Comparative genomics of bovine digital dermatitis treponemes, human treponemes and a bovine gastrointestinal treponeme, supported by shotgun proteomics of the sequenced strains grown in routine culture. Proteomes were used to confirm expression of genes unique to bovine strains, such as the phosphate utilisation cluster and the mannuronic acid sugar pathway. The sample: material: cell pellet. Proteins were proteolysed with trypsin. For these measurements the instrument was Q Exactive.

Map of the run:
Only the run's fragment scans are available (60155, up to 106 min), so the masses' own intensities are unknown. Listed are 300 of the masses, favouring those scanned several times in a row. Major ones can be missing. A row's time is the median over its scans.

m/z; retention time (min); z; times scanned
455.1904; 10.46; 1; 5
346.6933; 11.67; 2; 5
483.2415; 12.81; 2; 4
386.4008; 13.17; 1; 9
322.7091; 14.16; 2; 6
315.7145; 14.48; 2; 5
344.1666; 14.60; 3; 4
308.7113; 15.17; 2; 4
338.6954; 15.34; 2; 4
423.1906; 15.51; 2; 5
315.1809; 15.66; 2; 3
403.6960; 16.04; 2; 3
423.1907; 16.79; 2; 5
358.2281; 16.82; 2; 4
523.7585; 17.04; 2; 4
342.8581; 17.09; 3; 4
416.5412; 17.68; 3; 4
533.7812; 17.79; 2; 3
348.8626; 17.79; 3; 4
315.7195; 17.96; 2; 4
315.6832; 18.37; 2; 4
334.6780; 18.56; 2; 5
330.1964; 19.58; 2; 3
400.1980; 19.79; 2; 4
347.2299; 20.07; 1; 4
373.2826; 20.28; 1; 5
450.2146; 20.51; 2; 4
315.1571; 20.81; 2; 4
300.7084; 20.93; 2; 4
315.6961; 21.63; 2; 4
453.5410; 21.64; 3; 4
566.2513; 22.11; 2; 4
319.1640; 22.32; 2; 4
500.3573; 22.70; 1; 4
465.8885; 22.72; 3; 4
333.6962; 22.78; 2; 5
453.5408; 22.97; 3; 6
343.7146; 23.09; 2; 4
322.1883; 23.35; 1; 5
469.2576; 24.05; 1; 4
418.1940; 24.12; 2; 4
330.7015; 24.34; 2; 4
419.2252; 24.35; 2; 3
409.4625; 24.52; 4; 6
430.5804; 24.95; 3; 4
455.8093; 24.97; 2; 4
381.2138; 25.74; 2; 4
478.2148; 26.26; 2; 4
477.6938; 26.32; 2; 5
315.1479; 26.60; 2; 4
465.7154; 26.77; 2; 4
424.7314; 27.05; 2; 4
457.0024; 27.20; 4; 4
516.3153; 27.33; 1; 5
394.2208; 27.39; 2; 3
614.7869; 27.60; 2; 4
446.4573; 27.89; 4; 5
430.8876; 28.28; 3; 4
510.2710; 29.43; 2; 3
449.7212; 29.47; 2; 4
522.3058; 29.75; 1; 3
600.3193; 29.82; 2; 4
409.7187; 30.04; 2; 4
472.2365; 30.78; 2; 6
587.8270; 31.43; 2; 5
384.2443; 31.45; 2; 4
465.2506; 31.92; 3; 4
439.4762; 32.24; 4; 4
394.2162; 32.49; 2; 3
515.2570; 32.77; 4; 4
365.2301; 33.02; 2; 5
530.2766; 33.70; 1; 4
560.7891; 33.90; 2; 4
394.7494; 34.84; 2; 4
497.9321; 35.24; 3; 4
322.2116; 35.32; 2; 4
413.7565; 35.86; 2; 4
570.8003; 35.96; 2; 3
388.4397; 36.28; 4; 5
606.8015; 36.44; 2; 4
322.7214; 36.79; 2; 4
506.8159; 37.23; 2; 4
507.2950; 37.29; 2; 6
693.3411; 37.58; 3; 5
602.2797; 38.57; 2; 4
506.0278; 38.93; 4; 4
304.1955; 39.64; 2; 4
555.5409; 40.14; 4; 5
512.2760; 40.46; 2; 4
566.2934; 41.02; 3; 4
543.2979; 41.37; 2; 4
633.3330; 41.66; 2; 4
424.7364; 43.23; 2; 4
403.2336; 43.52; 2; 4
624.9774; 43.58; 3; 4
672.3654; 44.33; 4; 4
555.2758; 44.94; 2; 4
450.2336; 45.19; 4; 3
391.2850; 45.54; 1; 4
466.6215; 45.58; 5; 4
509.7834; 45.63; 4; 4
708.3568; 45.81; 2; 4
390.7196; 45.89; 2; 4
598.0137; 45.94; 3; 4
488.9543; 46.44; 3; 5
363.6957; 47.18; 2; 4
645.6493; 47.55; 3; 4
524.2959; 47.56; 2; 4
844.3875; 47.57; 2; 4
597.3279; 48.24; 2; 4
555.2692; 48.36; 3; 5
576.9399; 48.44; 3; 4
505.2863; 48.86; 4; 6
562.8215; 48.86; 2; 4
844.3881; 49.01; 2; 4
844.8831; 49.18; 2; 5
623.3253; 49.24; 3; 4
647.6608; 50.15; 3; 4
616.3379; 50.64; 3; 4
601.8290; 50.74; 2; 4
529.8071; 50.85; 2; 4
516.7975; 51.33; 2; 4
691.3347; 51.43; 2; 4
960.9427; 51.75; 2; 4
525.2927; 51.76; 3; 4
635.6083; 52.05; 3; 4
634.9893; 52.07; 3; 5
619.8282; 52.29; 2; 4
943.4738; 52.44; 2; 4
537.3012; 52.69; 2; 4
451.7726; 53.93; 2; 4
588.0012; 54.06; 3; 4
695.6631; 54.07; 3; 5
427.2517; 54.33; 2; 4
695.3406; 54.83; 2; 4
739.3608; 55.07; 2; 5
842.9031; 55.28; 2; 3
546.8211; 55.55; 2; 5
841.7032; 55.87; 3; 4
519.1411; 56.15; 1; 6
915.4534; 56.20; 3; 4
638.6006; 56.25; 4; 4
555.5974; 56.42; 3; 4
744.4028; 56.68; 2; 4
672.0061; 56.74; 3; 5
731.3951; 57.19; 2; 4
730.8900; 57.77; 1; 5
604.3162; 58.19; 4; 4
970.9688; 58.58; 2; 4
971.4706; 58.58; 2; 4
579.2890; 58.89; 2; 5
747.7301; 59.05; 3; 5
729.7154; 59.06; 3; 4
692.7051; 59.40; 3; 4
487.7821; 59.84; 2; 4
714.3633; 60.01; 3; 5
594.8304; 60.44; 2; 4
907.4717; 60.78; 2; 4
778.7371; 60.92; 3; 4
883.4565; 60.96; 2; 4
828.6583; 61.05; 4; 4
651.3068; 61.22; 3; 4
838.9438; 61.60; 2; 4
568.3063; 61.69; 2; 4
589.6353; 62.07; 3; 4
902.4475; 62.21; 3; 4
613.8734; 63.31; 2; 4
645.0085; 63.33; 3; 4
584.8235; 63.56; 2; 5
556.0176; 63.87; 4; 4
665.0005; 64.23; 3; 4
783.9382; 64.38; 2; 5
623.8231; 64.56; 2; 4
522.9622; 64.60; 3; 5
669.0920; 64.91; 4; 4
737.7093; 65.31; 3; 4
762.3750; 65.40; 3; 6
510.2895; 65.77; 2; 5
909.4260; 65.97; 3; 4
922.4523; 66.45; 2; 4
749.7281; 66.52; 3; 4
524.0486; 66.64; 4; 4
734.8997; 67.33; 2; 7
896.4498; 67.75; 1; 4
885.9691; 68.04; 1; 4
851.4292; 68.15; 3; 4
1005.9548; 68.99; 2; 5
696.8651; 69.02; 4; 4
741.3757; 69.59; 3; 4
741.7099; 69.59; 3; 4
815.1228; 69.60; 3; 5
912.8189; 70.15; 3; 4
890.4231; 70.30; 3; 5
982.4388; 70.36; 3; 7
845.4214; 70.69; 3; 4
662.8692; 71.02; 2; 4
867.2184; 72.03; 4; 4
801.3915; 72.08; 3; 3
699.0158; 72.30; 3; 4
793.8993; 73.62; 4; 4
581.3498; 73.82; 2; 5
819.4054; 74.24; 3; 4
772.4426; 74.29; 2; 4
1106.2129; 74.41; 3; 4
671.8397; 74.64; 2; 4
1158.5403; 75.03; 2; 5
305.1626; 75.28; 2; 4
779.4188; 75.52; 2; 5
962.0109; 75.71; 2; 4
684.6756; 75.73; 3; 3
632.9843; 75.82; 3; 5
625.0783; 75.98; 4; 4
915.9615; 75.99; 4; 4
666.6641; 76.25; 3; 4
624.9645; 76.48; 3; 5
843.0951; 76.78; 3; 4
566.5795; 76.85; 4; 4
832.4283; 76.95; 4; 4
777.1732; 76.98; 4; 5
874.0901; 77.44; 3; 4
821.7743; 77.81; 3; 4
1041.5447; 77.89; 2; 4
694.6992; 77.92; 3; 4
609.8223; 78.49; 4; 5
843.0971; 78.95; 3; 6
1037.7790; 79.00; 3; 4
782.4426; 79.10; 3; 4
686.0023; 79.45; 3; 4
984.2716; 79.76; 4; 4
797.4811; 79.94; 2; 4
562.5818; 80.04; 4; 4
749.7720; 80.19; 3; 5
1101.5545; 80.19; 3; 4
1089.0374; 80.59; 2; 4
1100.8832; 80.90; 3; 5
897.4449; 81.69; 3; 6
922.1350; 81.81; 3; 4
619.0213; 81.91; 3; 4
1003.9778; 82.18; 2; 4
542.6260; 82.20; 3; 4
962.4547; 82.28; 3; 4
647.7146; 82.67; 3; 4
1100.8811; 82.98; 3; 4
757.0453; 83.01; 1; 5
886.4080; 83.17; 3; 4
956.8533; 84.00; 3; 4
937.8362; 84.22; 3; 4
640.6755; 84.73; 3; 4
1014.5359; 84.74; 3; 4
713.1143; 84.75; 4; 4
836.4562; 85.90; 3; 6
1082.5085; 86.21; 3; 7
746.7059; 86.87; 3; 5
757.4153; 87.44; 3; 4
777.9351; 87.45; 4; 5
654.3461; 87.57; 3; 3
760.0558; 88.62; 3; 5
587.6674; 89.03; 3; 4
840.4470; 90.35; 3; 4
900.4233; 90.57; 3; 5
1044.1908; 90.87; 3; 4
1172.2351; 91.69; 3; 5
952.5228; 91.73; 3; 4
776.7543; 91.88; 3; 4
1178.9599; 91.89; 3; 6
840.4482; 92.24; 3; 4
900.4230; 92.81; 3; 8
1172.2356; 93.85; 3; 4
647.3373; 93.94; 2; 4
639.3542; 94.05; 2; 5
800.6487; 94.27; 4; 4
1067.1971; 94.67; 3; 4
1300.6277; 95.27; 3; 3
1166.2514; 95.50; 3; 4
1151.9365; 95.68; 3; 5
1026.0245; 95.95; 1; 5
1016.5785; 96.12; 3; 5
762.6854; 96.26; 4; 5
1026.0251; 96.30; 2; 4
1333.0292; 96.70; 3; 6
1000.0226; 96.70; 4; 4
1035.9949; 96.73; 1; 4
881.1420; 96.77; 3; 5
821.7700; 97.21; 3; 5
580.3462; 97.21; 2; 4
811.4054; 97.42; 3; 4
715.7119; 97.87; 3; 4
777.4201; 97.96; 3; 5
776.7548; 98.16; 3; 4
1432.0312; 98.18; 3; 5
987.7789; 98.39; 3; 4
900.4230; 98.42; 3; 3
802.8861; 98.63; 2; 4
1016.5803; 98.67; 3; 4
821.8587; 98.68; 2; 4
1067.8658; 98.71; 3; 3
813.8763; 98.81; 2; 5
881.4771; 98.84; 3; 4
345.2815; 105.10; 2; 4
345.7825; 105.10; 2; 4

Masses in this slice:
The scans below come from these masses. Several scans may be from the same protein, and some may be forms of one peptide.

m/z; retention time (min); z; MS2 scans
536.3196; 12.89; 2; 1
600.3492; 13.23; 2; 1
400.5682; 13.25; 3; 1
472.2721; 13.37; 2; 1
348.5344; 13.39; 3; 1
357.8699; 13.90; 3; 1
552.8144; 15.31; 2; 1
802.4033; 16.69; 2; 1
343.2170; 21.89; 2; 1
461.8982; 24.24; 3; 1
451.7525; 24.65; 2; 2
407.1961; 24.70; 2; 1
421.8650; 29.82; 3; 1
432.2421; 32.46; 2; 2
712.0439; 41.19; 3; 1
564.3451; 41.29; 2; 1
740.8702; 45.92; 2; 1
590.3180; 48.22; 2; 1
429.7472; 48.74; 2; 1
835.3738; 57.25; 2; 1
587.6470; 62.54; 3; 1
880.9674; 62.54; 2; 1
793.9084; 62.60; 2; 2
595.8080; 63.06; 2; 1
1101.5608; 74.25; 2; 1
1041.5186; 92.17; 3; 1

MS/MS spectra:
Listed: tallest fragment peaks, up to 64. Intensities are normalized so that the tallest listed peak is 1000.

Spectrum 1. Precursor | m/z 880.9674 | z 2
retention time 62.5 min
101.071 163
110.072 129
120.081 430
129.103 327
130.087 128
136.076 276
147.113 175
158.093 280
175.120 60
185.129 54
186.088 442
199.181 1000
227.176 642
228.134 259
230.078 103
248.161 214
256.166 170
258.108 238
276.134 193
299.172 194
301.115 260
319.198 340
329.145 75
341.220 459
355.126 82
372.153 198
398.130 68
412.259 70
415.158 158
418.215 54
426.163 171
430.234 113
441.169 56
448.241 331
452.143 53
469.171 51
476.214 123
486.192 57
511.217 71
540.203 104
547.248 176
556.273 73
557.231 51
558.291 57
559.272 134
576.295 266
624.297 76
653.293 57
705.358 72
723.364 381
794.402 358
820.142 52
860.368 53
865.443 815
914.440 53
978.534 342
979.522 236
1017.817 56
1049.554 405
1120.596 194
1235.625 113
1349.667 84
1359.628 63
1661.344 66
Peptide matches:
  ILNANDAAIAAFQEATK (confidence 99%)
Protein: Tetratricopeptide repeat protein (Modular protein) (TPHV1_40136, A0A0B7GVW0, Treponema phagedenis)
Matched peaks: {"147.113": "y1", "248.161": "y2", "319.198": "y3", "448.241": "y4", "576.295": "y5", "723.364": "y6", "794.402": "y7", "865.443": "y8", "978.534": "y9", "1049.554": "y10", "1120.596": "y11", "1235.625": "y12", "1349.667": "y13", "227.176": "b2", "341.220": "b3", "412.259": "b4", "129.103": "y1-H2O", "130.087": "y1-NH3", "430.234": "y4-H2O", "558.291": "y5-H2O", "559.272": "y5-NH3", "705.358": "y6-H2O", "624.297": "b6-NH3", "199.181": "a2", "158.093": "internal NA-CO", "185.129": "internal AI", "186.088": "internal NA", "228.134": "internal LN", "230.078": "internal ND", "256.166": "internal AAI", "258.108": "internal QE", "276.134": "internal FQ", "299.172": "internal LNA", "301.115": "internal AND", "329.145": "internal QEA", "372.153": "internal ANDA", "415.158": "internal NAND", "476.214": "internal AFQE", "101.071": "imm. Q", "120.081": "imm. F"}

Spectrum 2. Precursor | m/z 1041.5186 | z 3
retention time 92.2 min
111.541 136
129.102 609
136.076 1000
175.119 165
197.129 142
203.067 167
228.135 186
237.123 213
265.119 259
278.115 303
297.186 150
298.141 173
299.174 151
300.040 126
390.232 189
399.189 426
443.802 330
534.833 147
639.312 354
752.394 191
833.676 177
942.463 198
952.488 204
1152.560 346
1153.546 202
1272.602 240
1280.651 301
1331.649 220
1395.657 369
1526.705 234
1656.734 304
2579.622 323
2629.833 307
Peptide matches:
  DSITYYNLATVLLEMDKAEEAITYAER (confidence 90%)
Protein: Tetratricopeptide repeat protein (Modular protein) (TPHV1_40136, A0A0B7GVW0, Treponema phagedenis)
Matched peaks: {"175.119": "y1", "639.312": "y5", "752.394": "y6", "952.488": "y8", "1152.560": "y10", "1280.651": "y11", "1395.657": "y12", "1526.705": "y13", "203.067": "b2", "298.141": "b3-H2O", "399.189": "b4-H2O", "228.135": "internal NL", "237.123": "internal TY-CO", "265.119": "internal TY", "278.115": "internal YN", "299.174": "internal NLA", "136.076": "imm. Y"}

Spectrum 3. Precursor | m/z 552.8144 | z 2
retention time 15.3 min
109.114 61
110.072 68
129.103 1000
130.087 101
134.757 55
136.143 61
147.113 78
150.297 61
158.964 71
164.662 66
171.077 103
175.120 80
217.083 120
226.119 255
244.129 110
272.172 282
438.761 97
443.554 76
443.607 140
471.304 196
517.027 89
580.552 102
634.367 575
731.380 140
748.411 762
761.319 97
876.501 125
Peptide matches:
  LDKNYAKPR (confidence 99%)
Protein: Tetratricopeptide repeat protein (Modular protein) (TPHV1_40136, A0A0B7GVW0, Treponema phagedenis)
Matched peaks: {"175.120": "y1", "272.172": "y2", "471.304": "y4", "634.367": "y5", "748.411": "y6", "876.501": "y7", "438.761": "y7++", "731.380": "y6-NH3", "244.129": "internal DK"}

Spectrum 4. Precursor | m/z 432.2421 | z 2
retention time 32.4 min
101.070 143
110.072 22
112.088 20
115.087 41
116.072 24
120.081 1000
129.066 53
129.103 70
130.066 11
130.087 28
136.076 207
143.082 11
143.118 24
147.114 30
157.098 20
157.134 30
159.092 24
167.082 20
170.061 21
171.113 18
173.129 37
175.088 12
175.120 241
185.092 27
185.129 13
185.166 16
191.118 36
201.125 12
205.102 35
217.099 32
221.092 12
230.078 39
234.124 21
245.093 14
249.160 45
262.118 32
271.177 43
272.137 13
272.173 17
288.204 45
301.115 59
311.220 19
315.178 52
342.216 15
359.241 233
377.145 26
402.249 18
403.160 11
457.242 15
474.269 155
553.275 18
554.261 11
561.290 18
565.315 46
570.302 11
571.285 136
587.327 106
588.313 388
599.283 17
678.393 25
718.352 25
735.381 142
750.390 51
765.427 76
Peptide matches:
  LYGLQNR (confidence 90%)
Protein: Tetratricopeptide repeat protein (Modular protein) (TPHV1_40136, A0A0B7GVW0, Treponema phagedenis)
Matched peaks: {"175.120": "y1", "587.327": "y5", "750.390": "y6", "272.137": "y2-NH3", "570.302": "y5-NH3", "249.160": "a2", "101.070": "imm. Q", "112.088": "imm. R-NH3", "136.076": "imm. Y"}
Apparently also in the isolation window: GAFNDAIR [z=2] - b2 129.066, y2 288.204, y3 359.241, y4 474.269, y5 588.313, y6 735.381

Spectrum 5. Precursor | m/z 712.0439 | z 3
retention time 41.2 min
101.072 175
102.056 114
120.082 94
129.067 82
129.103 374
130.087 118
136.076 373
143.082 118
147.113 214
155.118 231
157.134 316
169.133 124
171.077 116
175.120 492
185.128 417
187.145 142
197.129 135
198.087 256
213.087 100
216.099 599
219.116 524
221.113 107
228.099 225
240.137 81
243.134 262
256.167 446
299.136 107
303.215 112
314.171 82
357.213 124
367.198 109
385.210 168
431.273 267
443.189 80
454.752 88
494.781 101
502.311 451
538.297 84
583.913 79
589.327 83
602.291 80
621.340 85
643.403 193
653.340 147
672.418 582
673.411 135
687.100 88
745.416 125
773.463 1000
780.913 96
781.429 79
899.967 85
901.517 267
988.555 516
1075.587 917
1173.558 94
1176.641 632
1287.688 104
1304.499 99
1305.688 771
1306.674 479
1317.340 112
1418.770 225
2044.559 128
Peptide matches:
  GSTNTIAAIETSSQTGLAQKR (confidence 99%)
Protein: Tetratricopeptide repeat protein (Modular protein) (TPHV1_40136, A0A0B7GVW0, Treponema phagedenis)
Matched peaks: {"175.120": "y1", "303.215": "y2", "431.273": "y3", "502.311": "y4", "672.418": "y6", "773.463": "y7", "901.517": "y8", "988.555": "y9", "494.781": "y9++", "1075.587": "y10", "538.297": "y10++", "1176.641": "y11", "1305.688": "y12", "653.340": "y12++", "1418.770": "y13", "780.913": "y15++", "228.099": "b3-H2O", "443.189": "b5-H2O", "143.082": "internal AA", "157.134": "internal IA-CO", "185.128": "internal IA", "198.087": "internal TN-H2O", "216.099": "internal TN", "243.134": "internal IE", "256.167": "internal IAA", "314.171": "internal AIE", "357.213": "internal TIAA", "385.210": "internal AAIE", "101.072": "imm. Q", "102.056": "imm. E"}

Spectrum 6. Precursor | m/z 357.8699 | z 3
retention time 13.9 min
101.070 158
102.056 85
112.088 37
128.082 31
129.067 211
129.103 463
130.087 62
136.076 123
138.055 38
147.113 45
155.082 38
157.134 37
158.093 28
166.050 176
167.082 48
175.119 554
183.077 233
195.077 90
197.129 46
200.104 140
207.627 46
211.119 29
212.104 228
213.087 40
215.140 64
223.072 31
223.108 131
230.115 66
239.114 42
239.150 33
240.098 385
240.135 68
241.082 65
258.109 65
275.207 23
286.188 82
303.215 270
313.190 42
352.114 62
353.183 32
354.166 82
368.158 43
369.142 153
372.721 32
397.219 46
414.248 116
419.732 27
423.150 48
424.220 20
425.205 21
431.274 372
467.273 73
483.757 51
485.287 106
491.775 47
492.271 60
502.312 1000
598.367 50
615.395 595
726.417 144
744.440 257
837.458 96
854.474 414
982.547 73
Peptide matches:
  AQQELAQKR (confidence 99%)
Protein: Tetratricopeptide repeat protein (Modular protein) (TPHV1_40136, A0A0B7GVW0, Treponema phagedenis)
Matched peaks: {"175.119": "y1", "303.215": "y2", "431.274": "y3", "502.312": "y4", "615.395": "y5", "744.440": "y6", "372.721": "y6++", "200.104": "b2", "158.093": "y1-NH3", "286.188": "y2-NH3", "414.248": "y3-NH3", "207.627": "y3-NH3++", "485.287": "y4-NH3", "598.367": "y5-NH3", "982.547": "y8-H2O", "491.775": "y8-H2O++", "492.271": "y8-NH3++", "183.077": "b2-NH3", "230.115": "internal QE-CO", "240.098": "internal QE-H2O", "258.109": "internal QE", "313.190": "internal LAQ", "101.070": "imm. Q", "102.056": "imm. E", "112.088": "imm. R-NH3"}

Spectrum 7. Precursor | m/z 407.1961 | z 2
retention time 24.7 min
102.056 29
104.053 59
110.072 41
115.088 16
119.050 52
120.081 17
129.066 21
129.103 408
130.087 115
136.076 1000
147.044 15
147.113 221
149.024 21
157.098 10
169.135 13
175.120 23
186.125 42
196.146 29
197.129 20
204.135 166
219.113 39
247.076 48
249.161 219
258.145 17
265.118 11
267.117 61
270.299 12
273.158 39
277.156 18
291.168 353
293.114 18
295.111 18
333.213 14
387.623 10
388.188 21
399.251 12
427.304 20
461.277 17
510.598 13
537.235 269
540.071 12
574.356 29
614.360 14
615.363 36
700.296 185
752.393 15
Peptide matches:
  LYMDSGK (confidence 99%)
Protein: Tetratricopeptide repeat protein (Modular protein) (TPHV1_40136, A0A0B7GVW0, Treponema phagedenis)
Matched peaks: {"147.113": "y1", "204.135": "y2", "291.168": "y3", "537.235": "y5", "700.296": "y6", "277.156": "b2", "129.103": "y1-H2O", "130.087": "y1-NH3", "186.125": "y2-H2O", "273.158": "y3-H2O", "388.188": "y4-H2O", "249.161": "a2", "247.076": "internal MD", "267.117": "internal YM-CO", "295.111": "internal YM", "104.053": "imm. M", "136.076": "imm. Y"}

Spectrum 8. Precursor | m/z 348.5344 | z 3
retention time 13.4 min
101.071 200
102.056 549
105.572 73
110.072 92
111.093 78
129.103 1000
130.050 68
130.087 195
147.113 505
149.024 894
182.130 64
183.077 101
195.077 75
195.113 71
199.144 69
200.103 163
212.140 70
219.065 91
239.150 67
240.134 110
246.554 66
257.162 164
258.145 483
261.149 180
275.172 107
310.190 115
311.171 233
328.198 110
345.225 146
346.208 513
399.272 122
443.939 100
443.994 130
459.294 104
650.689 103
Peptide matches:
  KAQQELAQK (confidence 99%)
Protein: Tetratricopeptide repeat protein (Modular protein) (TPHV1_40136, A0A0B7GVW0, Treponema phagedenis)
Matched peaks: {"147.113": "y1", "275.172": "y2", "346.208": "y3", "459.294": "y4", "328.198": "b3", "129.103": "y1-H2O", "130.087": "y1-NH3", "257.162": "y2-H2O", "258.145": "y2-NH3", "182.130": "b2-H2O", "310.190": "b3-H2O", "311.171": "b3-NH3", "101.071": "imm. Q", "102.056": "imm. E"}

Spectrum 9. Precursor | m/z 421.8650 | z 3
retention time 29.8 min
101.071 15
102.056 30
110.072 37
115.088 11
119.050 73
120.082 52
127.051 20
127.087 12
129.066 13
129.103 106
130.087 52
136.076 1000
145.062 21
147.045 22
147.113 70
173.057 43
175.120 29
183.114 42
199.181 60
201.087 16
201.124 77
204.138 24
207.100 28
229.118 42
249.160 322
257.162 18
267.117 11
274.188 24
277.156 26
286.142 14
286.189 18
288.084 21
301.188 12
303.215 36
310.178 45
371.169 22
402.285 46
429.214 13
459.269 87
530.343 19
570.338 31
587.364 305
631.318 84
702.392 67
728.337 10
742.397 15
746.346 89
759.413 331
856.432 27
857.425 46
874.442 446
Peptide matches:
  YKEMAEAMYK (confidence 60%)
Protein: Tetratricopeptide repeat protein (Modular protein) (TPHV1_40136, A0A0B7GVW0, Treponema phagedenis), if the peptide is right
Matched peaks: {"147.113": "y1", "310.178": "y2", "129.103": "y1-H2O", "130.087": "y1-NH3", "102.056": "imm. E", "136.076": "imm. Y"}
Apparently also in the isolation window: YIIDGDGQVRK [z=3] - b2 277.156, y2 303.215, y3 402.285, y4 530.343, y5 587.364, y6 702.392, y7 759.413, y8 874.442

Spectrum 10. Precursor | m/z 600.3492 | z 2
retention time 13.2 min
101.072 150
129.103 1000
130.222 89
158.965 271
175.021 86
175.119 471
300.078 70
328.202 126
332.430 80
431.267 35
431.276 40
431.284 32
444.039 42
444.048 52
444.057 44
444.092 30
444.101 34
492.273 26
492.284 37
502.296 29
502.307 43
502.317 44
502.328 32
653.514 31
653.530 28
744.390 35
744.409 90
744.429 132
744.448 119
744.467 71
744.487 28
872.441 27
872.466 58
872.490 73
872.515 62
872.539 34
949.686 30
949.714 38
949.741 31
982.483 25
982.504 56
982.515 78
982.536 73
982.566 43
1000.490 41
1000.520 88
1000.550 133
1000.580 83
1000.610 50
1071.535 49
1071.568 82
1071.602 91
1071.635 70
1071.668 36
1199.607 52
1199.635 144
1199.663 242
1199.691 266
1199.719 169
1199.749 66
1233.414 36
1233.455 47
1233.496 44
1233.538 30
Compared with scan 6, this peptide measures about 128.10 Da heavier. Recurring here: that scan's y1, y3, y4 and y6. Shifted by that mass: scan 6's b2 to 328.202 (b3 here).
Peptide matches:
  KAQQELAQKR (confidence 99%)
Protein: Tetratricopeptide repeat protein (Modular protein) (TPHV1_40136, A0A0B7GVW0, Treponema phagedenis)
Matched peaks: {"175.119": "y1", "431.276": "y3", "502.307": "y4", "744.429": "y6", "872.490": "y7", "1000.550": "y8", "1071.602": "y9", "328.202": "b3", "982.536": "y8-H2O", "492.273": "y8-NH3++", "1199.691": "prec", "101.072": "imm. Q"}

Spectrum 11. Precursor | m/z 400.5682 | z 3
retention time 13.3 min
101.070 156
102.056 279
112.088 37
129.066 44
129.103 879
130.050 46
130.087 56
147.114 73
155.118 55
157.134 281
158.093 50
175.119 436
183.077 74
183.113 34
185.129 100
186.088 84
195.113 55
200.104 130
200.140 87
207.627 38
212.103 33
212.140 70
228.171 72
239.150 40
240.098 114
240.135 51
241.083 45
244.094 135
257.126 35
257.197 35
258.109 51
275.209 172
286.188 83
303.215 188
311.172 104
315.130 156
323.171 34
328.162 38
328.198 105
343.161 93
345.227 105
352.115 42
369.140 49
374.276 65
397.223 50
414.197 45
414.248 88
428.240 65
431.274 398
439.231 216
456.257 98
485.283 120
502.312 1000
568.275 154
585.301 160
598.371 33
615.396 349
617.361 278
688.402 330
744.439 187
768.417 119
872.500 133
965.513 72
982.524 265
Same neutral mass as scan 10, in a different charge state and at about the same time. Shared peaks include scan 10's b3, y1, y3, y4, y6 and y7.
Peptide matches:
  KAQQELAQKR (confidence 99%)
Protein: Tetratricopeptide repeat protein (Modular protein) (TPHV1_40136, A0A0B7GVW0, Treponema phagedenis)
Matched peaks: {"175.119": "y1", "303.215": "y2", "431.274": "y3", "502.312": "y4", "615.396": "y5", "744.439": "y6", "872.500": "y7", "200.140": "b2", "328.198": "b3", "456.257": "b4", "585.301": "b5", "158.093": "y1-NH3", "286.188": "y2-NH3", "414.248": "y3-NH3", "207.627": "y3-NH3++", "485.283": "y4-NH3", "598.371": "y5-NH3", "428.240": "y7-NH3++", "183.113": "b2-NH3", "311.172": "b3-NH3", "439.231": "b4-NH3", "568.275": "b5-NH3", "157.134": "internal LA-CO", "185.129": "internal LA", "200.104": "internal AQ", "240.098": "internal QE-H2O", "257.126": "internal QQ", "258.109": "internal QE", "328.162": "internal AQQ", "101.070": "imm. Q", "102.056": "imm. E", "112.088": "imm. R-NH3"}

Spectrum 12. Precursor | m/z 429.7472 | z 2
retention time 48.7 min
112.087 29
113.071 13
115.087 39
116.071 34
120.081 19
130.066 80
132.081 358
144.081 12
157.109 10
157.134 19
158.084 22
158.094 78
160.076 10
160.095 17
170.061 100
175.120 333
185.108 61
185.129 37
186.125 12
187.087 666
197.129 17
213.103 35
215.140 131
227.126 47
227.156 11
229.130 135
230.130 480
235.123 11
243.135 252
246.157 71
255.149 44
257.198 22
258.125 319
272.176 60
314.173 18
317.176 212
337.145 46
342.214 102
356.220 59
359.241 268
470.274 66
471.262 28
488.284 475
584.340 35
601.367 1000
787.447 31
Peptide matches:
  AWIELAR (confidence 70%)
  AWIEIAR (confidence 25%)
The sequence fits with Ile and with Leu.
Protein: Tetratricopeptide repeat protein (Modular protein) (TPHV1_40136, A0A0B7GVW0, Treponema phagedenis)
Matched peaks (top candidate): {"175.120": "y1", "246.157": "y2", "359.241": "y3", "488.284": "y4", "601.367": "y5", "787.447": "y6", "258.125": "b2", "157.109": "y1-H2O", "158.094": "y1-NH3", "229.130": "y2-NH3", "342.214": "y3-NH3", "470.274": "y4-H2O", "471.262": "y4-NH3", "584.340": "y5-NH3", "230.130": "a2", "157.134": "internal LA-CO", "185.129": "internal LA", "215.140": "internal IE-CO", "243.135": "internal IE", "314.173": "internal ELA", "356.220": "internal IEL", "112.087": "imm. R-NH3"}

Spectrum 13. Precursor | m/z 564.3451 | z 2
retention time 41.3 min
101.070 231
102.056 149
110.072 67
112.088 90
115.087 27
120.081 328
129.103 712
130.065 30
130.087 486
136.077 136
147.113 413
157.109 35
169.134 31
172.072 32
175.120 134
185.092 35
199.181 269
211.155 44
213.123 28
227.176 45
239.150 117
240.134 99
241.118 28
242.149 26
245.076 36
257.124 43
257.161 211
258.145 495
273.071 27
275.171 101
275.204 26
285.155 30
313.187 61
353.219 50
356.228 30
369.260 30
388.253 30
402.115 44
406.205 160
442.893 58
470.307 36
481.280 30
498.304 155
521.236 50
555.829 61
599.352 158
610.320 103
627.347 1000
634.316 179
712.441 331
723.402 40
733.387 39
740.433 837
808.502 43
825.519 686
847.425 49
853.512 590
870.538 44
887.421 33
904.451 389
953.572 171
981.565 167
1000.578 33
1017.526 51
Peptide matches:
  RVLEELLQK (confidence 99%)
Protein: Tetratricopeptide repeat protein (Modular protein) (TPHV1_40136, A0A0B7GVW0, Treponema phagedenis)
Matched peaks: {"147.113": "y1", "275.171": "y2", "388.253": "y3", "369.260": "b3", "498.304": "b4", "627.347": "b5", "740.433": "b6", "853.512": "b7", "981.565": "b8", "129.103": "y1-H2O", "130.087": "y1-NH3", "257.161": "y2-H2O", "258.145": "y2-NH3", "953.572": "y8-H2O", "239.150": "b2-NH3", "481.280": "b4-NH3", "610.320": "b5-NH3", "723.402": "b6-NH3", "470.307": "a4", "599.352": "a5", "825.519": "a7", "555.829": "prec-NH3++", "199.181": "internal LL-CO", "227.176": "internal LL", "242.149": "internal LQ", "101.070": "imm. Q", "102.056": "imm. E", "112.088": "imm. R-NH3"}

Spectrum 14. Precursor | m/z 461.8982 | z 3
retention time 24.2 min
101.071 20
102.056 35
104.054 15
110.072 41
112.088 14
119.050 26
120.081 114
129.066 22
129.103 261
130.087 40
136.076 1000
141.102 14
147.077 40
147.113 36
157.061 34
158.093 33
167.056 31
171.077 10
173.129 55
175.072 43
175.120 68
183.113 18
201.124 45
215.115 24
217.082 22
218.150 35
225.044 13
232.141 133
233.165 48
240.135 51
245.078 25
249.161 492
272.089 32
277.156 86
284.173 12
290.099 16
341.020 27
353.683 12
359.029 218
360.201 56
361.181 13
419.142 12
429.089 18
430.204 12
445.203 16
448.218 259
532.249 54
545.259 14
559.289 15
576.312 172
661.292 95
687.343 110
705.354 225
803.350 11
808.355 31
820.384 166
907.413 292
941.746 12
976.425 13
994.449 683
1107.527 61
Peptide matches:
  LYISSDEKSEGR (confidence 99%)
Protein: Tetratricopeptide repeat protein (Modular protein) (TPHV1_40136, A0A0B7GVW0, Treponema phagedenis)
Matched peaks: {"175.120": "y1", "232.141": "y2", "361.181": "y3", "448.218": "y4", "576.312": "y5", "705.354": "y6", "820.384": "y7", "907.413": "y8", "994.449": "y9", "1107.527": "y10", "277.156": "b2", "158.093": "y1-NH3", "215.115": "y2-NH3", "430.204": "y4-H2O", "559.289": "y5-NH3", "687.343": "y6-H2O", "803.350": "y7-NH3", "445.203": "y8-H2O++", "976.425": "y9-H2O", "545.259": "y10-H2O++", "249.161": "a2", "147.077": "internal SS-CO", "157.061": "internal SS-H2O", "173.129": "internal IS-CO", "175.072": "internal SS", "183.113": "internal IS-H2O", "201.124": "internal IS", "217.082": "internal SE", "245.078": "internal DE", "272.089": "internal SSD-H2O", "290.099": "internal SSD", "419.142": "internal SSDE", "102.056": "imm. E", "112.088": "imm. R-NH3", "136.076": "imm. Y"}

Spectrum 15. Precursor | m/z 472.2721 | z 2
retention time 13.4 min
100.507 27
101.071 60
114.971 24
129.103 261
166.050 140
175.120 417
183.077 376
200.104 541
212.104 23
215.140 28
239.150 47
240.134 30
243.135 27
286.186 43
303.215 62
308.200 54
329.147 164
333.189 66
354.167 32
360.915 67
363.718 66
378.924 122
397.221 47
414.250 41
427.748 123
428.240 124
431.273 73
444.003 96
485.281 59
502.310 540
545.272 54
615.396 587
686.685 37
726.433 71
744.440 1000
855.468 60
Peptide matches:
  AQELAQKR (confidence 99%)
Protein: Tetratricopeptide repeat protein (Modular protein) (TPHV1_40136, A0A0B7GVW0, Treponema phagedenis)
Matched peaks: {"175.120": "y1", "303.215": "y2", "431.273": "y3", "502.310": "y4", "615.396": "y5", "308.200": "y5++", "744.440": "y6", "200.104": "b2", "329.147": "b3", "286.186": "y2-NH3", "414.250": "y3-NH3", "485.281": "y4-NH3", "726.433": "y6-H2O", "363.718": "y6-H2O++", "855.468": "y7-NH3", "427.748": "y7-H2O++", "428.240": "y7-NH3++", "183.077": "b2-NH3", "215.140": "internal EL-CO", "243.135": "internal EL", "101.071": "imm. Q"}

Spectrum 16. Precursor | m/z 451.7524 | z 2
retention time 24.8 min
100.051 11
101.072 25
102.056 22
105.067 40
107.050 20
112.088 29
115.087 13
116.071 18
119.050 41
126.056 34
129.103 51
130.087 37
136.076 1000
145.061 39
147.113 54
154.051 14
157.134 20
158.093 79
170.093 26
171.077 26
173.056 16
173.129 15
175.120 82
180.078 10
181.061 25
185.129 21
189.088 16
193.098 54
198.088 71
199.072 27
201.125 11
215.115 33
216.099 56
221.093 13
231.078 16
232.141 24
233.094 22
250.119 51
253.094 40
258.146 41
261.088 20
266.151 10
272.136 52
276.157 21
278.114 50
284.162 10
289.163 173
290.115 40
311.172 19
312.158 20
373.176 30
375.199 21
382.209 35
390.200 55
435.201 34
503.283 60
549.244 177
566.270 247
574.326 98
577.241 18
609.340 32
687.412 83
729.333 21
Peptide matches:
  QSIALNEK (confidence 99%)
Protein: Tetratricopeptide repeat protein (Modular protein) (TPHV1_40136, A0A0B7GVW0, Treponema phagedenis)
Matched peaks: {"147.113": "y1", "276.157": "y2", "390.200": "y3", "503.283": "y4", "574.326": "y5", "687.412": "y6", "216.099": "b2", "129.103": "y1-H2O", "130.087": "y1-NH3", "258.146": "y2-H2O", "373.176": "y3-NH3", "198.088": "b2-H2O", "199.072": "b2-NH3", "311.172": "b3-H2O", "312.158": "b3-NH3", "382.209": "b4-H2O", "609.340": "b6-H2O", "101.072": "a1", "102.056": "imm. E"}

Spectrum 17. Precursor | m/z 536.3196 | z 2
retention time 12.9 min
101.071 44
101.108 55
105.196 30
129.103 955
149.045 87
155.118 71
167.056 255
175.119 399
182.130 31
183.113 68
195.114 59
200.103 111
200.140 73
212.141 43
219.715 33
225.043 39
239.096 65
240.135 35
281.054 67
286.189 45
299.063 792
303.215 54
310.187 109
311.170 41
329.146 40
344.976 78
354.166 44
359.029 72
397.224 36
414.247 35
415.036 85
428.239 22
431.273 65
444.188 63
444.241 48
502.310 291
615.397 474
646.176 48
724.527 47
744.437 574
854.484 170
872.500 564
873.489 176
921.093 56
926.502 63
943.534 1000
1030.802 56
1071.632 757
Compared with scan 15, the neutral mass is about 128.10 Da heavier. The peaks in common include scan 15's y1, y2, y3, y4, y5 and y6.
Peptide matches:
  KAQELAQKR (confidence 99%)
Protein: Tetratricopeptide repeat protein (Modular protein) (TPHV1_40136, A0A0B7GVW0, Treponema phagedenis)
Matched peaks: {"175.119": "y1", "303.215": "y2", "431.273": "y3", "502.310": "y4", "615.397": "y5", "744.437": "y6", "872.500": "y7", "943.534": "y8", "200.140": "b2", "286.189": "y2-NH3", "414.247": "y3-NH3", "854.484": "y7-H2O", "428.239": "y7-NH3++", "926.502": "y8-NH3", "182.130": "b2-H2O", "183.113": "b2-NH3", "310.187": "b3-H2O", "311.170": "b3-NH3", "101.108": "a1", "1071.632": "prec", "200.103": "internal AQ", "329.146": "internal AQE", "101.071": "imm. Q"}

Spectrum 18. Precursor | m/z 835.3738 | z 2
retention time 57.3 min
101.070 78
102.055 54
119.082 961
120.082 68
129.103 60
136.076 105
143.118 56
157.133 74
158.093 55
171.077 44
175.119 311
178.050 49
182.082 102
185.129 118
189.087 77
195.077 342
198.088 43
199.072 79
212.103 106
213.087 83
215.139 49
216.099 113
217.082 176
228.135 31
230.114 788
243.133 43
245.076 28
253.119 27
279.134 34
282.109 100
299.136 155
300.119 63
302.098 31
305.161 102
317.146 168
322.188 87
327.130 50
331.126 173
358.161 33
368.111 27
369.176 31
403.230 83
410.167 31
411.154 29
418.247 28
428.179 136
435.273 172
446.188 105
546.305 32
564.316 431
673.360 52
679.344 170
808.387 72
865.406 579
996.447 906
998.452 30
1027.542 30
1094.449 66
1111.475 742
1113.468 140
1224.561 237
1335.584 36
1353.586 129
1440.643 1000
Peptide matches:
  TQSEIDMGEDELFR (confidence 99%)
Protein: Tetratricopeptide repeat protein (Modular protein) (TPHV1_40136, A0A0B7GVW0, Treponema phagedenis)
Matched peaks: {"175.119": "y1", "322.188": "y2", "435.273": "y3", "564.316": "y4", "679.344": "y5", "808.387": "y6", "865.406": "y7", "996.447": "y8", "1111.475": "y9", "1224.561": "y10", "1440.643": "y12", "230.114": "b2", "317.146": "b3", "446.188": "b4", "158.093": "y1-NH3", "305.161": "y2-NH3", "418.247": "y3-NH3", "546.305": "y4-H2O", "1094.449": "y9-NH3", "1335.584": "y11-H2O", "212.103": "b2-H2O", "213.087": "b2-NH3", "299.136": "b3-H2O", "300.119": "b3-NH3", "428.179": "b4-H2O", "189.087": "internal SE-CO", "198.088": "internal QS-H2O", "199.072": "internal SE-H2O", "215.139": "internal EI-CO", "216.099": "internal QS", "217.082": "internal SE", "243.133": "internal EI", "245.076": "internal ED", "302.098": "internal GED", "358.161": "internal EID", "101.070": "imm. Q", "102.055": "imm. E", "120.082": "imm. F"}

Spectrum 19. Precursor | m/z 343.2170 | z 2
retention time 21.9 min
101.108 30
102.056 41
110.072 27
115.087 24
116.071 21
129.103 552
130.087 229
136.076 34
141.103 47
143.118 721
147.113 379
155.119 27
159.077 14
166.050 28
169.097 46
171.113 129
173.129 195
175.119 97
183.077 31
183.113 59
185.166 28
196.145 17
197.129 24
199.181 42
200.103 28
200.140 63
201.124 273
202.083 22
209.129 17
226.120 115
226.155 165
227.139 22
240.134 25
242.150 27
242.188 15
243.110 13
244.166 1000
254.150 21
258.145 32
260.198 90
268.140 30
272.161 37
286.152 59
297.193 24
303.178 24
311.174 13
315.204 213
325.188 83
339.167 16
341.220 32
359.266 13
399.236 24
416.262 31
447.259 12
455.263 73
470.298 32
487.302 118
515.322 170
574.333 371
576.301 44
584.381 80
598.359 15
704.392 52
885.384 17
Peptide matches:
  AVSIAPK (confidence 99%)
Protein: Tetratricopeptide repeat protein (Modular protein) (TPHV1_40136, A0A0B7GVW0, Treponema phagedenis)
Matched peaks: {"147.113": "y1", "244.166": "y2", "315.204": "y3", "515.322": "y5", "171.113": "b2", "258.145": "b3", "129.103": "y1-H2O", "130.087": "y1-NH3", "226.155": "y2-H2O", "227.139": "y2-NH3", "297.193": "y3-H2O", "240.134": "b3-H2O", "143.118": "a2", "141.103": "internal AP-CO", "169.097": "internal AP", "173.129": "internal SI-CO", "183.113": "internal SI-H2O", "201.124": "internal SI", "254.150": "internal SIA-H2O", "272.161": "internal SIA", "101.108": "imm. K"}

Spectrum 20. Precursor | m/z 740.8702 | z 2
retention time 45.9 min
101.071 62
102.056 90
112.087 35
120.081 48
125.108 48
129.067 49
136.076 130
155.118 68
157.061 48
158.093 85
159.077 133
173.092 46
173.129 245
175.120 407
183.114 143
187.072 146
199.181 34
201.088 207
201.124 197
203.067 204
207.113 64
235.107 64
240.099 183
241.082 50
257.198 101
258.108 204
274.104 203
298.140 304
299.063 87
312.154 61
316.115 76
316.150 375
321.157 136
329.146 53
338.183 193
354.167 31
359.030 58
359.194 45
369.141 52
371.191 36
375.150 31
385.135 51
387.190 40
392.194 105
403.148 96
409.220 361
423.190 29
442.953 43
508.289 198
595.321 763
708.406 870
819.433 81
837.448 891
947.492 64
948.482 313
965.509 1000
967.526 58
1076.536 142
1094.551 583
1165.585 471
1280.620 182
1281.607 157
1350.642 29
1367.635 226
Peptide matches:
  LSDAEQELSVAYR (confidence 99%)
Protein: Tetratricopeptide repeat protein (Modular protein) (TPHV1_40136, A0A0B7GVW0, Treponema phagedenis)
Matched peaks: {"175.120": "y1", "338.183": "y2", "409.220": "y3", "508.289": "y4", "595.321": "y5", "708.406": "y6", "837.448": "y7", "965.509": "y8", "1094.551": "y9", "1165.585": "y10", "1280.620": "y11", "1367.635": "y12", "201.124": "b2", "316.150": "b3", "387.190": "b4", "158.093": "y1-NH3", "321.157": "y2-NH3", "392.194": "y3-NH3", "819.433": "y7-H2O", "947.492": "y8-H2O", "948.482": "y8-NH3", "1076.536": "y9-H2O", "183.114": "b2-H2O", "298.140": "b3-H2O", "173.129": "a2", "359.194": "a4", "159.077": "internal DA-CO", "173.092": "internal AE-CO", "187.072": "internal DA", "201.088": "internal AE", "203.067": "internal SD", "207.113": "internal AY-CO", "235.107": "internal AY", "240.099": "internal EQ-H2O", "258.108": "internal EQ", "274.104": "internal SDA", "316.115": "internal DAE", "329.146": "internal AEQ", "371.191": "internal QEL", "403.148": "internal SDAE", "101.071": "imm. Q", "102.056": "imm. E", "112.087": "imm. R-NH3", "136.076": "imm. Y"}

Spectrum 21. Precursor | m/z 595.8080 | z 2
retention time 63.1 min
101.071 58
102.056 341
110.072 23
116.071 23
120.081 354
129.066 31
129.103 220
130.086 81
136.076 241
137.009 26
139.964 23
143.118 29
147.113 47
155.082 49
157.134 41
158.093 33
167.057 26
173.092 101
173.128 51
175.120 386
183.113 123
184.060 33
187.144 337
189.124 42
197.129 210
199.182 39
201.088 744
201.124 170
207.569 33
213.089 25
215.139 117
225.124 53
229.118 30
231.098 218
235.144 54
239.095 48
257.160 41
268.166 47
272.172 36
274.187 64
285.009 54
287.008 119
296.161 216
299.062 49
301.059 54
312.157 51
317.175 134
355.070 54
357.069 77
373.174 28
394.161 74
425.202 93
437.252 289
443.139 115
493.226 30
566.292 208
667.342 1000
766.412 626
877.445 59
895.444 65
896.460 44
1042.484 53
Peptide matches:
  [-17.0265]-QIAEVTEYVR (confidence 99%)
Protein: Tetratricopeptide repeat protein (Modular protein) (TPHV1_40136, A0A0B7GVW0, Treponema phagedenis)
Matched peaks: {"175.120": "y1", "274.187": "y2", "437.252": "y3", "566.292": "y4", "667.342": "y5", "766.412": "y6", "895.444": "y7", "225.124": "b2", "296.161": "b3", "425.202": "b4", "158.093": "y1-NH3", "257.160": "y2-NH3", "877.445": "y7-H2O", "197.129": "a2", "268.166": "a3", "173.092": "internal AE-CO", "173.128": "internal VT-CO", "183.113": "internal VT-H2O", "201.088": "internal AE", "201.124": "internal VT", "213.089": "internal TE-H2O", "229.118": "internal EV", "231.098": "internal TE", "394.161": "internal TEY", "493.226": "internal VTEY", "101.071": "imm. Q", "102.056": "imm. E", "136.076": "imm. Y"}

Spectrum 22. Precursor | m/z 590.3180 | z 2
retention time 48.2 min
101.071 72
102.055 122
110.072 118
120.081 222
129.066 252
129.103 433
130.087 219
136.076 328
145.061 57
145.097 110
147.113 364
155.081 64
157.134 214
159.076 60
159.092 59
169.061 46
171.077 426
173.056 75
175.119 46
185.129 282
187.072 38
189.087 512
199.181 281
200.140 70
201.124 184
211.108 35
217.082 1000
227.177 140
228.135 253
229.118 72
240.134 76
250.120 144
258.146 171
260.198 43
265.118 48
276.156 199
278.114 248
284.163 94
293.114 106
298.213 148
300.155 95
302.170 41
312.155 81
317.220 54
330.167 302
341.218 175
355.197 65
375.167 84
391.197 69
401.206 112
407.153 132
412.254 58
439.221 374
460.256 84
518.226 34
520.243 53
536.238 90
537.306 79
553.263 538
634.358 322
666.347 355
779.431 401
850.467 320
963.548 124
Peptide matches:
  TDLALINYEK (confidence 99%)
Protein: Tetratricopeptide repeat protein (Modular protein) (TPHV1_40136, A0A0B7GVW0, Treponema phagedenis)
Matched peaks: {"147.113": "y1", "276.156": "y2", "439.221": "y3", "553.263": "y4", "666.347": "y5", "779.431": "y6", "850.467": "y7", "963.548": "y8", "217.082": "b2", "330.167": "b3", "401.206": "b4", "129.103": "y1-H2O", "130.087": "y1-NH3", "258.146": "y2-H2O", "536.238": "y4-NH3", "312.155": "b3-H2O", "189.087": "a2", "302.170": "a3", "157.134": "internal LA-CO", "185.129": "internal LA", "199.181": "internal LI-CO", "200.140": "internal IN-CO", "201.124": "internal DL-CO", "227.177": "internal LI", "228.135": "internal IN", "229.118": "internal DL", "250.120": "internal NY-CO", "265.118": "internal YE-CO", "278.114": "internal NY", "293.114": "internal YE", "298.213": "internal LAL", "300.155": "internal DLA", "341.218": "internal LIN", "391.197": "internal INY", "412.254": "internal ALIN", "520.243": "internal INYE", "102.055": "imm. E", "136.076": "imm. Y"}

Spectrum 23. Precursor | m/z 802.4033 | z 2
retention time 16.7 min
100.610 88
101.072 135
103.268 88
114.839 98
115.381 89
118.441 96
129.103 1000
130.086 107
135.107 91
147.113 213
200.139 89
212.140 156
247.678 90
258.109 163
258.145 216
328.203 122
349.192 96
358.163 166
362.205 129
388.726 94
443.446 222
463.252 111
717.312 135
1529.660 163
Peptide matches:
  KAQELAQENETSQK (confidence 90%)
Protein: Tetratricopeptide repeat protein (Modular protein) (TPHV1_40136, A0A0B7GVW0, Treponema phagedenis)
Matched peaks: {"147.113": "y1", "362.205": "y3", "463.252": "y4", "200.139": "b2", "328.203": "b3", "129.103": "y1-H2O", "130.086": "y1-NH3", "258.145": "y2-NH3", "101.072": "imm. Q"}

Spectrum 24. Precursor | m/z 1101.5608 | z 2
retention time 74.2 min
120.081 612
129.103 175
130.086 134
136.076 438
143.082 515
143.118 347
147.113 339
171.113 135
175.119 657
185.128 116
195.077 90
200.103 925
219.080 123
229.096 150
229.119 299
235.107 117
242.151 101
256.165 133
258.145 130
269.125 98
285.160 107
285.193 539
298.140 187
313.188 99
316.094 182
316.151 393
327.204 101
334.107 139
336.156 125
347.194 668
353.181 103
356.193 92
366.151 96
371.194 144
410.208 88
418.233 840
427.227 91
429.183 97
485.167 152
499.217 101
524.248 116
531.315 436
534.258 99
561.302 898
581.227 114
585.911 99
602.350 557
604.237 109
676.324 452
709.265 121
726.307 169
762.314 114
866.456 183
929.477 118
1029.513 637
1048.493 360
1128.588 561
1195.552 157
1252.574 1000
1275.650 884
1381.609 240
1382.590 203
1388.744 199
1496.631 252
Peptide matches:
  AAGLNNSDALFVYTYALAAEK (confidence 99%)
Protein: Tetratricopeptide repeat protein (Modular protein) (TPHV1_40136, A0A0B7GVW0, Treponema phagedenis)
Matched peaks: {"147.113": "y1", "347.194": "y3", "418.233": "y4", "531.315": "y5", "602.350": "y6", "866.456": "y8", "1029.513": "y9", "1128.588": "y10", "1275.650": "y11", "1388.744": "y12", "143.082": "b2", "200.103": "b3", "313.188": "b4", "427.227": "b5", "129.103": "y1-H2O", "130.086": "y1-NH3", "258.145": "y2-H2O", "410.208": "b5-NH3", "524.248": "b6-NH3", "726.307": "b8-NH3", "285.193": "a4", "143.118": "internal GL-CO", "171.113": "internal GL", "185.128": "internal AL", "235.107": "internal YA", "242.151": "internal AGL", "256.165": "internal ALA", "327.204": "internal ALAA", "336.156": "internal TYA", "356.193": "internal AGLN", "499.217": "internal YTYA", "120.081": "imm. F", "136.076": "imm. Y"}

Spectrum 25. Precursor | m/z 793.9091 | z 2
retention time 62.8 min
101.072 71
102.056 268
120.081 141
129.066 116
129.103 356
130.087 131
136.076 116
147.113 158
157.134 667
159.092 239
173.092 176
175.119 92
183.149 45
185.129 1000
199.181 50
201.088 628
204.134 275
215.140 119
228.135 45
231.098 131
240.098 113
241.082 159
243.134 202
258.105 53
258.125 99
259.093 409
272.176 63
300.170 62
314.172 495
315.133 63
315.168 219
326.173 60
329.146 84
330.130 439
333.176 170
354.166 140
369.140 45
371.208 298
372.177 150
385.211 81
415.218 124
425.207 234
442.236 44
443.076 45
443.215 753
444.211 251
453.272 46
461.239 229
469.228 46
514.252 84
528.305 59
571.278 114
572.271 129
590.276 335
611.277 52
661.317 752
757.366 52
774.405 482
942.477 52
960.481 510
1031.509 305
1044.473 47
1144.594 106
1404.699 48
Peptide matches:
  IAEELAWLAEQEGK (confidence 99%)
Protein: Tetratricopeptide repeat protein (Modular protein) (TPHV1_40136, A0A0B7GVW0, Treponema phagedenis)
Matched peaks: {"147.113": "y1", "204.134": "y2", "333.176": "y3", "461.239": "y4", "590.276": "y5", "661.317": "y6", "774.405": "y7", "960.481": "y8", "1031.509": "y9", "1144.594": "y10", "185.129": "b2", "314.172": "b3", "443.215": "b4", "129.103": "y1-H2O", "130.087": "y1-NH3", "315.168": "y3-H2O", "444.211": "y4-NH3", "572.271": "y5-H2O", "757.366": "y7-NH3", "942.477": "y8-H2O", "425.207": "b4-H2O", "157.134": "a2", "415.218": "a4", "173.092": "internal AE-CO", "201.088": "internal AE", "215.140": "internal EL-CO", "231.098": "internal EE-CO", "241.082": "internal EE-H2O", "243.134": "internal EL", "258.125": "internal AW", "259.093": "internal EE", "272.176": "internal WL-CO", "300.170": "internal WL", "315.133": "internal QEG", "329.146": "internal AEQ", "330.130": "internal AEE", "354.166": "internal EEL-H2O", "371.208": "internal LAW", "372.177": "internal EEL", "101.072": "imm. Q", "102.056": "imm. E", "159.092": "imm. W"}

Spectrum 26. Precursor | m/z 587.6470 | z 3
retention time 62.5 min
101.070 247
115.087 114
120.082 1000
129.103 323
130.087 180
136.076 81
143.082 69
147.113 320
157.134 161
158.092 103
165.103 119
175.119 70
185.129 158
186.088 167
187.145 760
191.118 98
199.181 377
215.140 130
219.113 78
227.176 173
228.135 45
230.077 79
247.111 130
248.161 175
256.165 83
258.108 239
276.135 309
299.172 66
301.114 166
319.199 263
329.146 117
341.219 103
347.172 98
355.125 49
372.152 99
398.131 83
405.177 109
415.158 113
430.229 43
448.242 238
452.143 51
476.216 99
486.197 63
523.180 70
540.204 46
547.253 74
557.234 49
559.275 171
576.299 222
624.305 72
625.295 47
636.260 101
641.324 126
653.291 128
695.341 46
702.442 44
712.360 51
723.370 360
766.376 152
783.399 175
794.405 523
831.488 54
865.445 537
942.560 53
The same neutral mass as scan 1, in a different charge state and at about the same time. Shared peaks include scan 1's y1, y2, y3, y4, y5, y6, y7 and y8.
Peptide matches:
  ILNANDAAIAAFQEATK (confidence 99%)
Protein: Tetratricopeptide repeat protein (Modular protein) (TPHV1_40136, A0A0B7GVW0, Treponema phagedenis)
Matched peaks: {"147.113": "y1", "248.161": "y2", "319.199": "y3", "448.242": "y4", "576.299": "y5", "723.370": "y6", "794.405": "y7", "865.445": "y8", "227.176": "b2", "341.219": "b3", "641.324": "b6", "712.360": "b7", "783.399": "b8", "129.103": "y1-H2O", "130.087": "y1-NH3", "430.229": "y4-H2O", "559.275": "y5-NH3", "624.305": "b6-NH3", "695.341": "b7-NH3", "766.376": "b8-NH3", "199.181": "a2", "115.087": "internal AA-CO", "143.082": "internal AA", "157.134": "internal AI-CO", "158.092": "internal NA-CO", "185.129": "internal AI", "186.088": "internal NA", "191.118": "internal AF-CO", "219.113": "internal AF", "228.135": "internal LN", "230.077": "internal ND", "256.165": "internal AAI", "258.108": "internal QE", "276.135": "internal FQ", "299.172": "internal LNA", "301.114": "internal AND", "329.146": "internal QEA", "347.172": "internal AFQ", "372.152": "internal ANDA", "405.177": "internal FQE", "415.158": "internal NAND", "476.216": "internal AFQE", "101.070": "imm. Q", "120.082": "imm. F"}

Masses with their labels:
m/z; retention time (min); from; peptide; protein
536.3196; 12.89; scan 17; KAQELAQKR; Tetratricopeptide repeat protein (Modular protein) (A0A0B7GVW0)
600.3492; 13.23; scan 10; KAQQELAQKR; Tetratricopeptide repeat protein (Modular protein) (A0A0B7GVW0)
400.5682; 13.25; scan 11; KAQQELAQKR; Tetratricopeptide repeat protein (Modular protein) (A0A0B7GVW0)
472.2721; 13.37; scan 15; AQELAQKR; Tetratricopeptide repeat protein (Modular protein) (A0A0B7GVW0)
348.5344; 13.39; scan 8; KAQQELAQK; Tetratricopeptide repeat protein (Modular protein) (A0A0B7GVW0)
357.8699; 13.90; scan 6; AQQELAQKR; Tetratricopeptide repeat protein (Modular protein) (A0A0B7GVW0)
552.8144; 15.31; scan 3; LDKNYAKPR; Tetratricopeptide repeat protein (Modular protein) (A0A0B7GVW0)
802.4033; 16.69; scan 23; KAQELAQENETSQK; Tetratricopeptide repeat protein (Modular protein) (A0A0B7GVW0)
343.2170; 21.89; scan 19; AVSIAPK; Tetratricopeptide repeat protein (Modular protein) (A0A0B7GVW0)
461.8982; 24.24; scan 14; LYISSDEKSEGR; Tetratricopeptide repeat protein (Modular protein) (A0A0B7GVW0)
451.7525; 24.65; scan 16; QSIALNEK; Tetratricopeptide repeat protein (Modular protein) (A0A0B7GVW0)
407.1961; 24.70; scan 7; LYMDSGK; Tetratricopeptide repeat protein (Modular protein) (A0A0B7GVW0)
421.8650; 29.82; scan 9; YKEMAEAMYK (uncertain); Tetratricopeptide repeat protein (Modular protein) (A0A0B7GVW0), if the peptide is right
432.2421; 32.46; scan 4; LYGLQNR; Tetratricopeptide repeat protein (Modular protein) (A0A0B7GVW0)
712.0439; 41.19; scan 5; GSTNTIAAIETSSQTGLAQKR; Tetratricopeptide repeat protein (Modular protein) (A0A0B7GVW0)
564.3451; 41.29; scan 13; RVLEELLQK; Tetratricopeptide repeat protein (Modular protein) (A0A0B7GVW0)
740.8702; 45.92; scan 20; LSDAEQELSVAYR; Tetratricopeptide repeat protein (Modular protein) (A0A0B7GVW0)
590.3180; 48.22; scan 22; TDLALINYEK; Tetratricopeptide repeat protein (Modular protein) (A0A0B7GVW0)
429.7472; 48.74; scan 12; AWIELAR (I or L uncertain); Tetratricopeptide repeat protein (Modular protein) (A0A0B7GVW0)
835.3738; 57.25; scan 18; TQSEIDMGEDELFR; Tetratricopeptide repeat protein (Modular protein) (A0A0B7GVW0)
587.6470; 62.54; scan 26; ILNANDAAIAAFQEATK; Tetratricopeptide repeat protein (Modular protein) (A0A0B7GVW0)
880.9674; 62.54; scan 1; ILNANDAAIAAFQEATK; Tetratricopeptide repeat protein (Modular protein) (A0A0B7GVW0)
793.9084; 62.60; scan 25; IAEELAWLAEQEGK; Tetratricopeptide repeat protein (Modular protein) (A0A0B7GVW0)
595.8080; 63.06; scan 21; [-17.0265]-QIAEVTEYVR; Tetratricopeptide repeat protein (Modular protein) (A0A0B7GVW0)
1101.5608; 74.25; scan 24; AAGLNNSDALFVYTYALAAEK; Tetratricopeptide repeat protein (Modular protein) (A0A0B7GVW0)
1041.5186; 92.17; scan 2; DSITYYNLATVLLEMDKAEEAITYAER; Tetratricopeptide repeat protein (Modular protein) (A0A0B7GVW0)

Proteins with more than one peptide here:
- Scans 1, 2, 3, 4, 5, 6, 7, 8, 10, 11, 12, 13, 14, 15, 16, 17, 18, 19, 20, 21, 22, 23, 24, 25 and 26: 23 peptides of Tetratricopeptide repeat protein (Modular protein) (TPHV1_40136, A0A0B7GVW0, Treponema phagedenis). These scans cover residues 56-69, 76-89, 149-169, 174-182, 200-209, 512-535, 694-710, 718-724, 783-830, 834-843, 847-855, 861-880, 895-901, 912-918, 945-952 and 963-983 of its 1000 residues. Scan 9 may belong here too.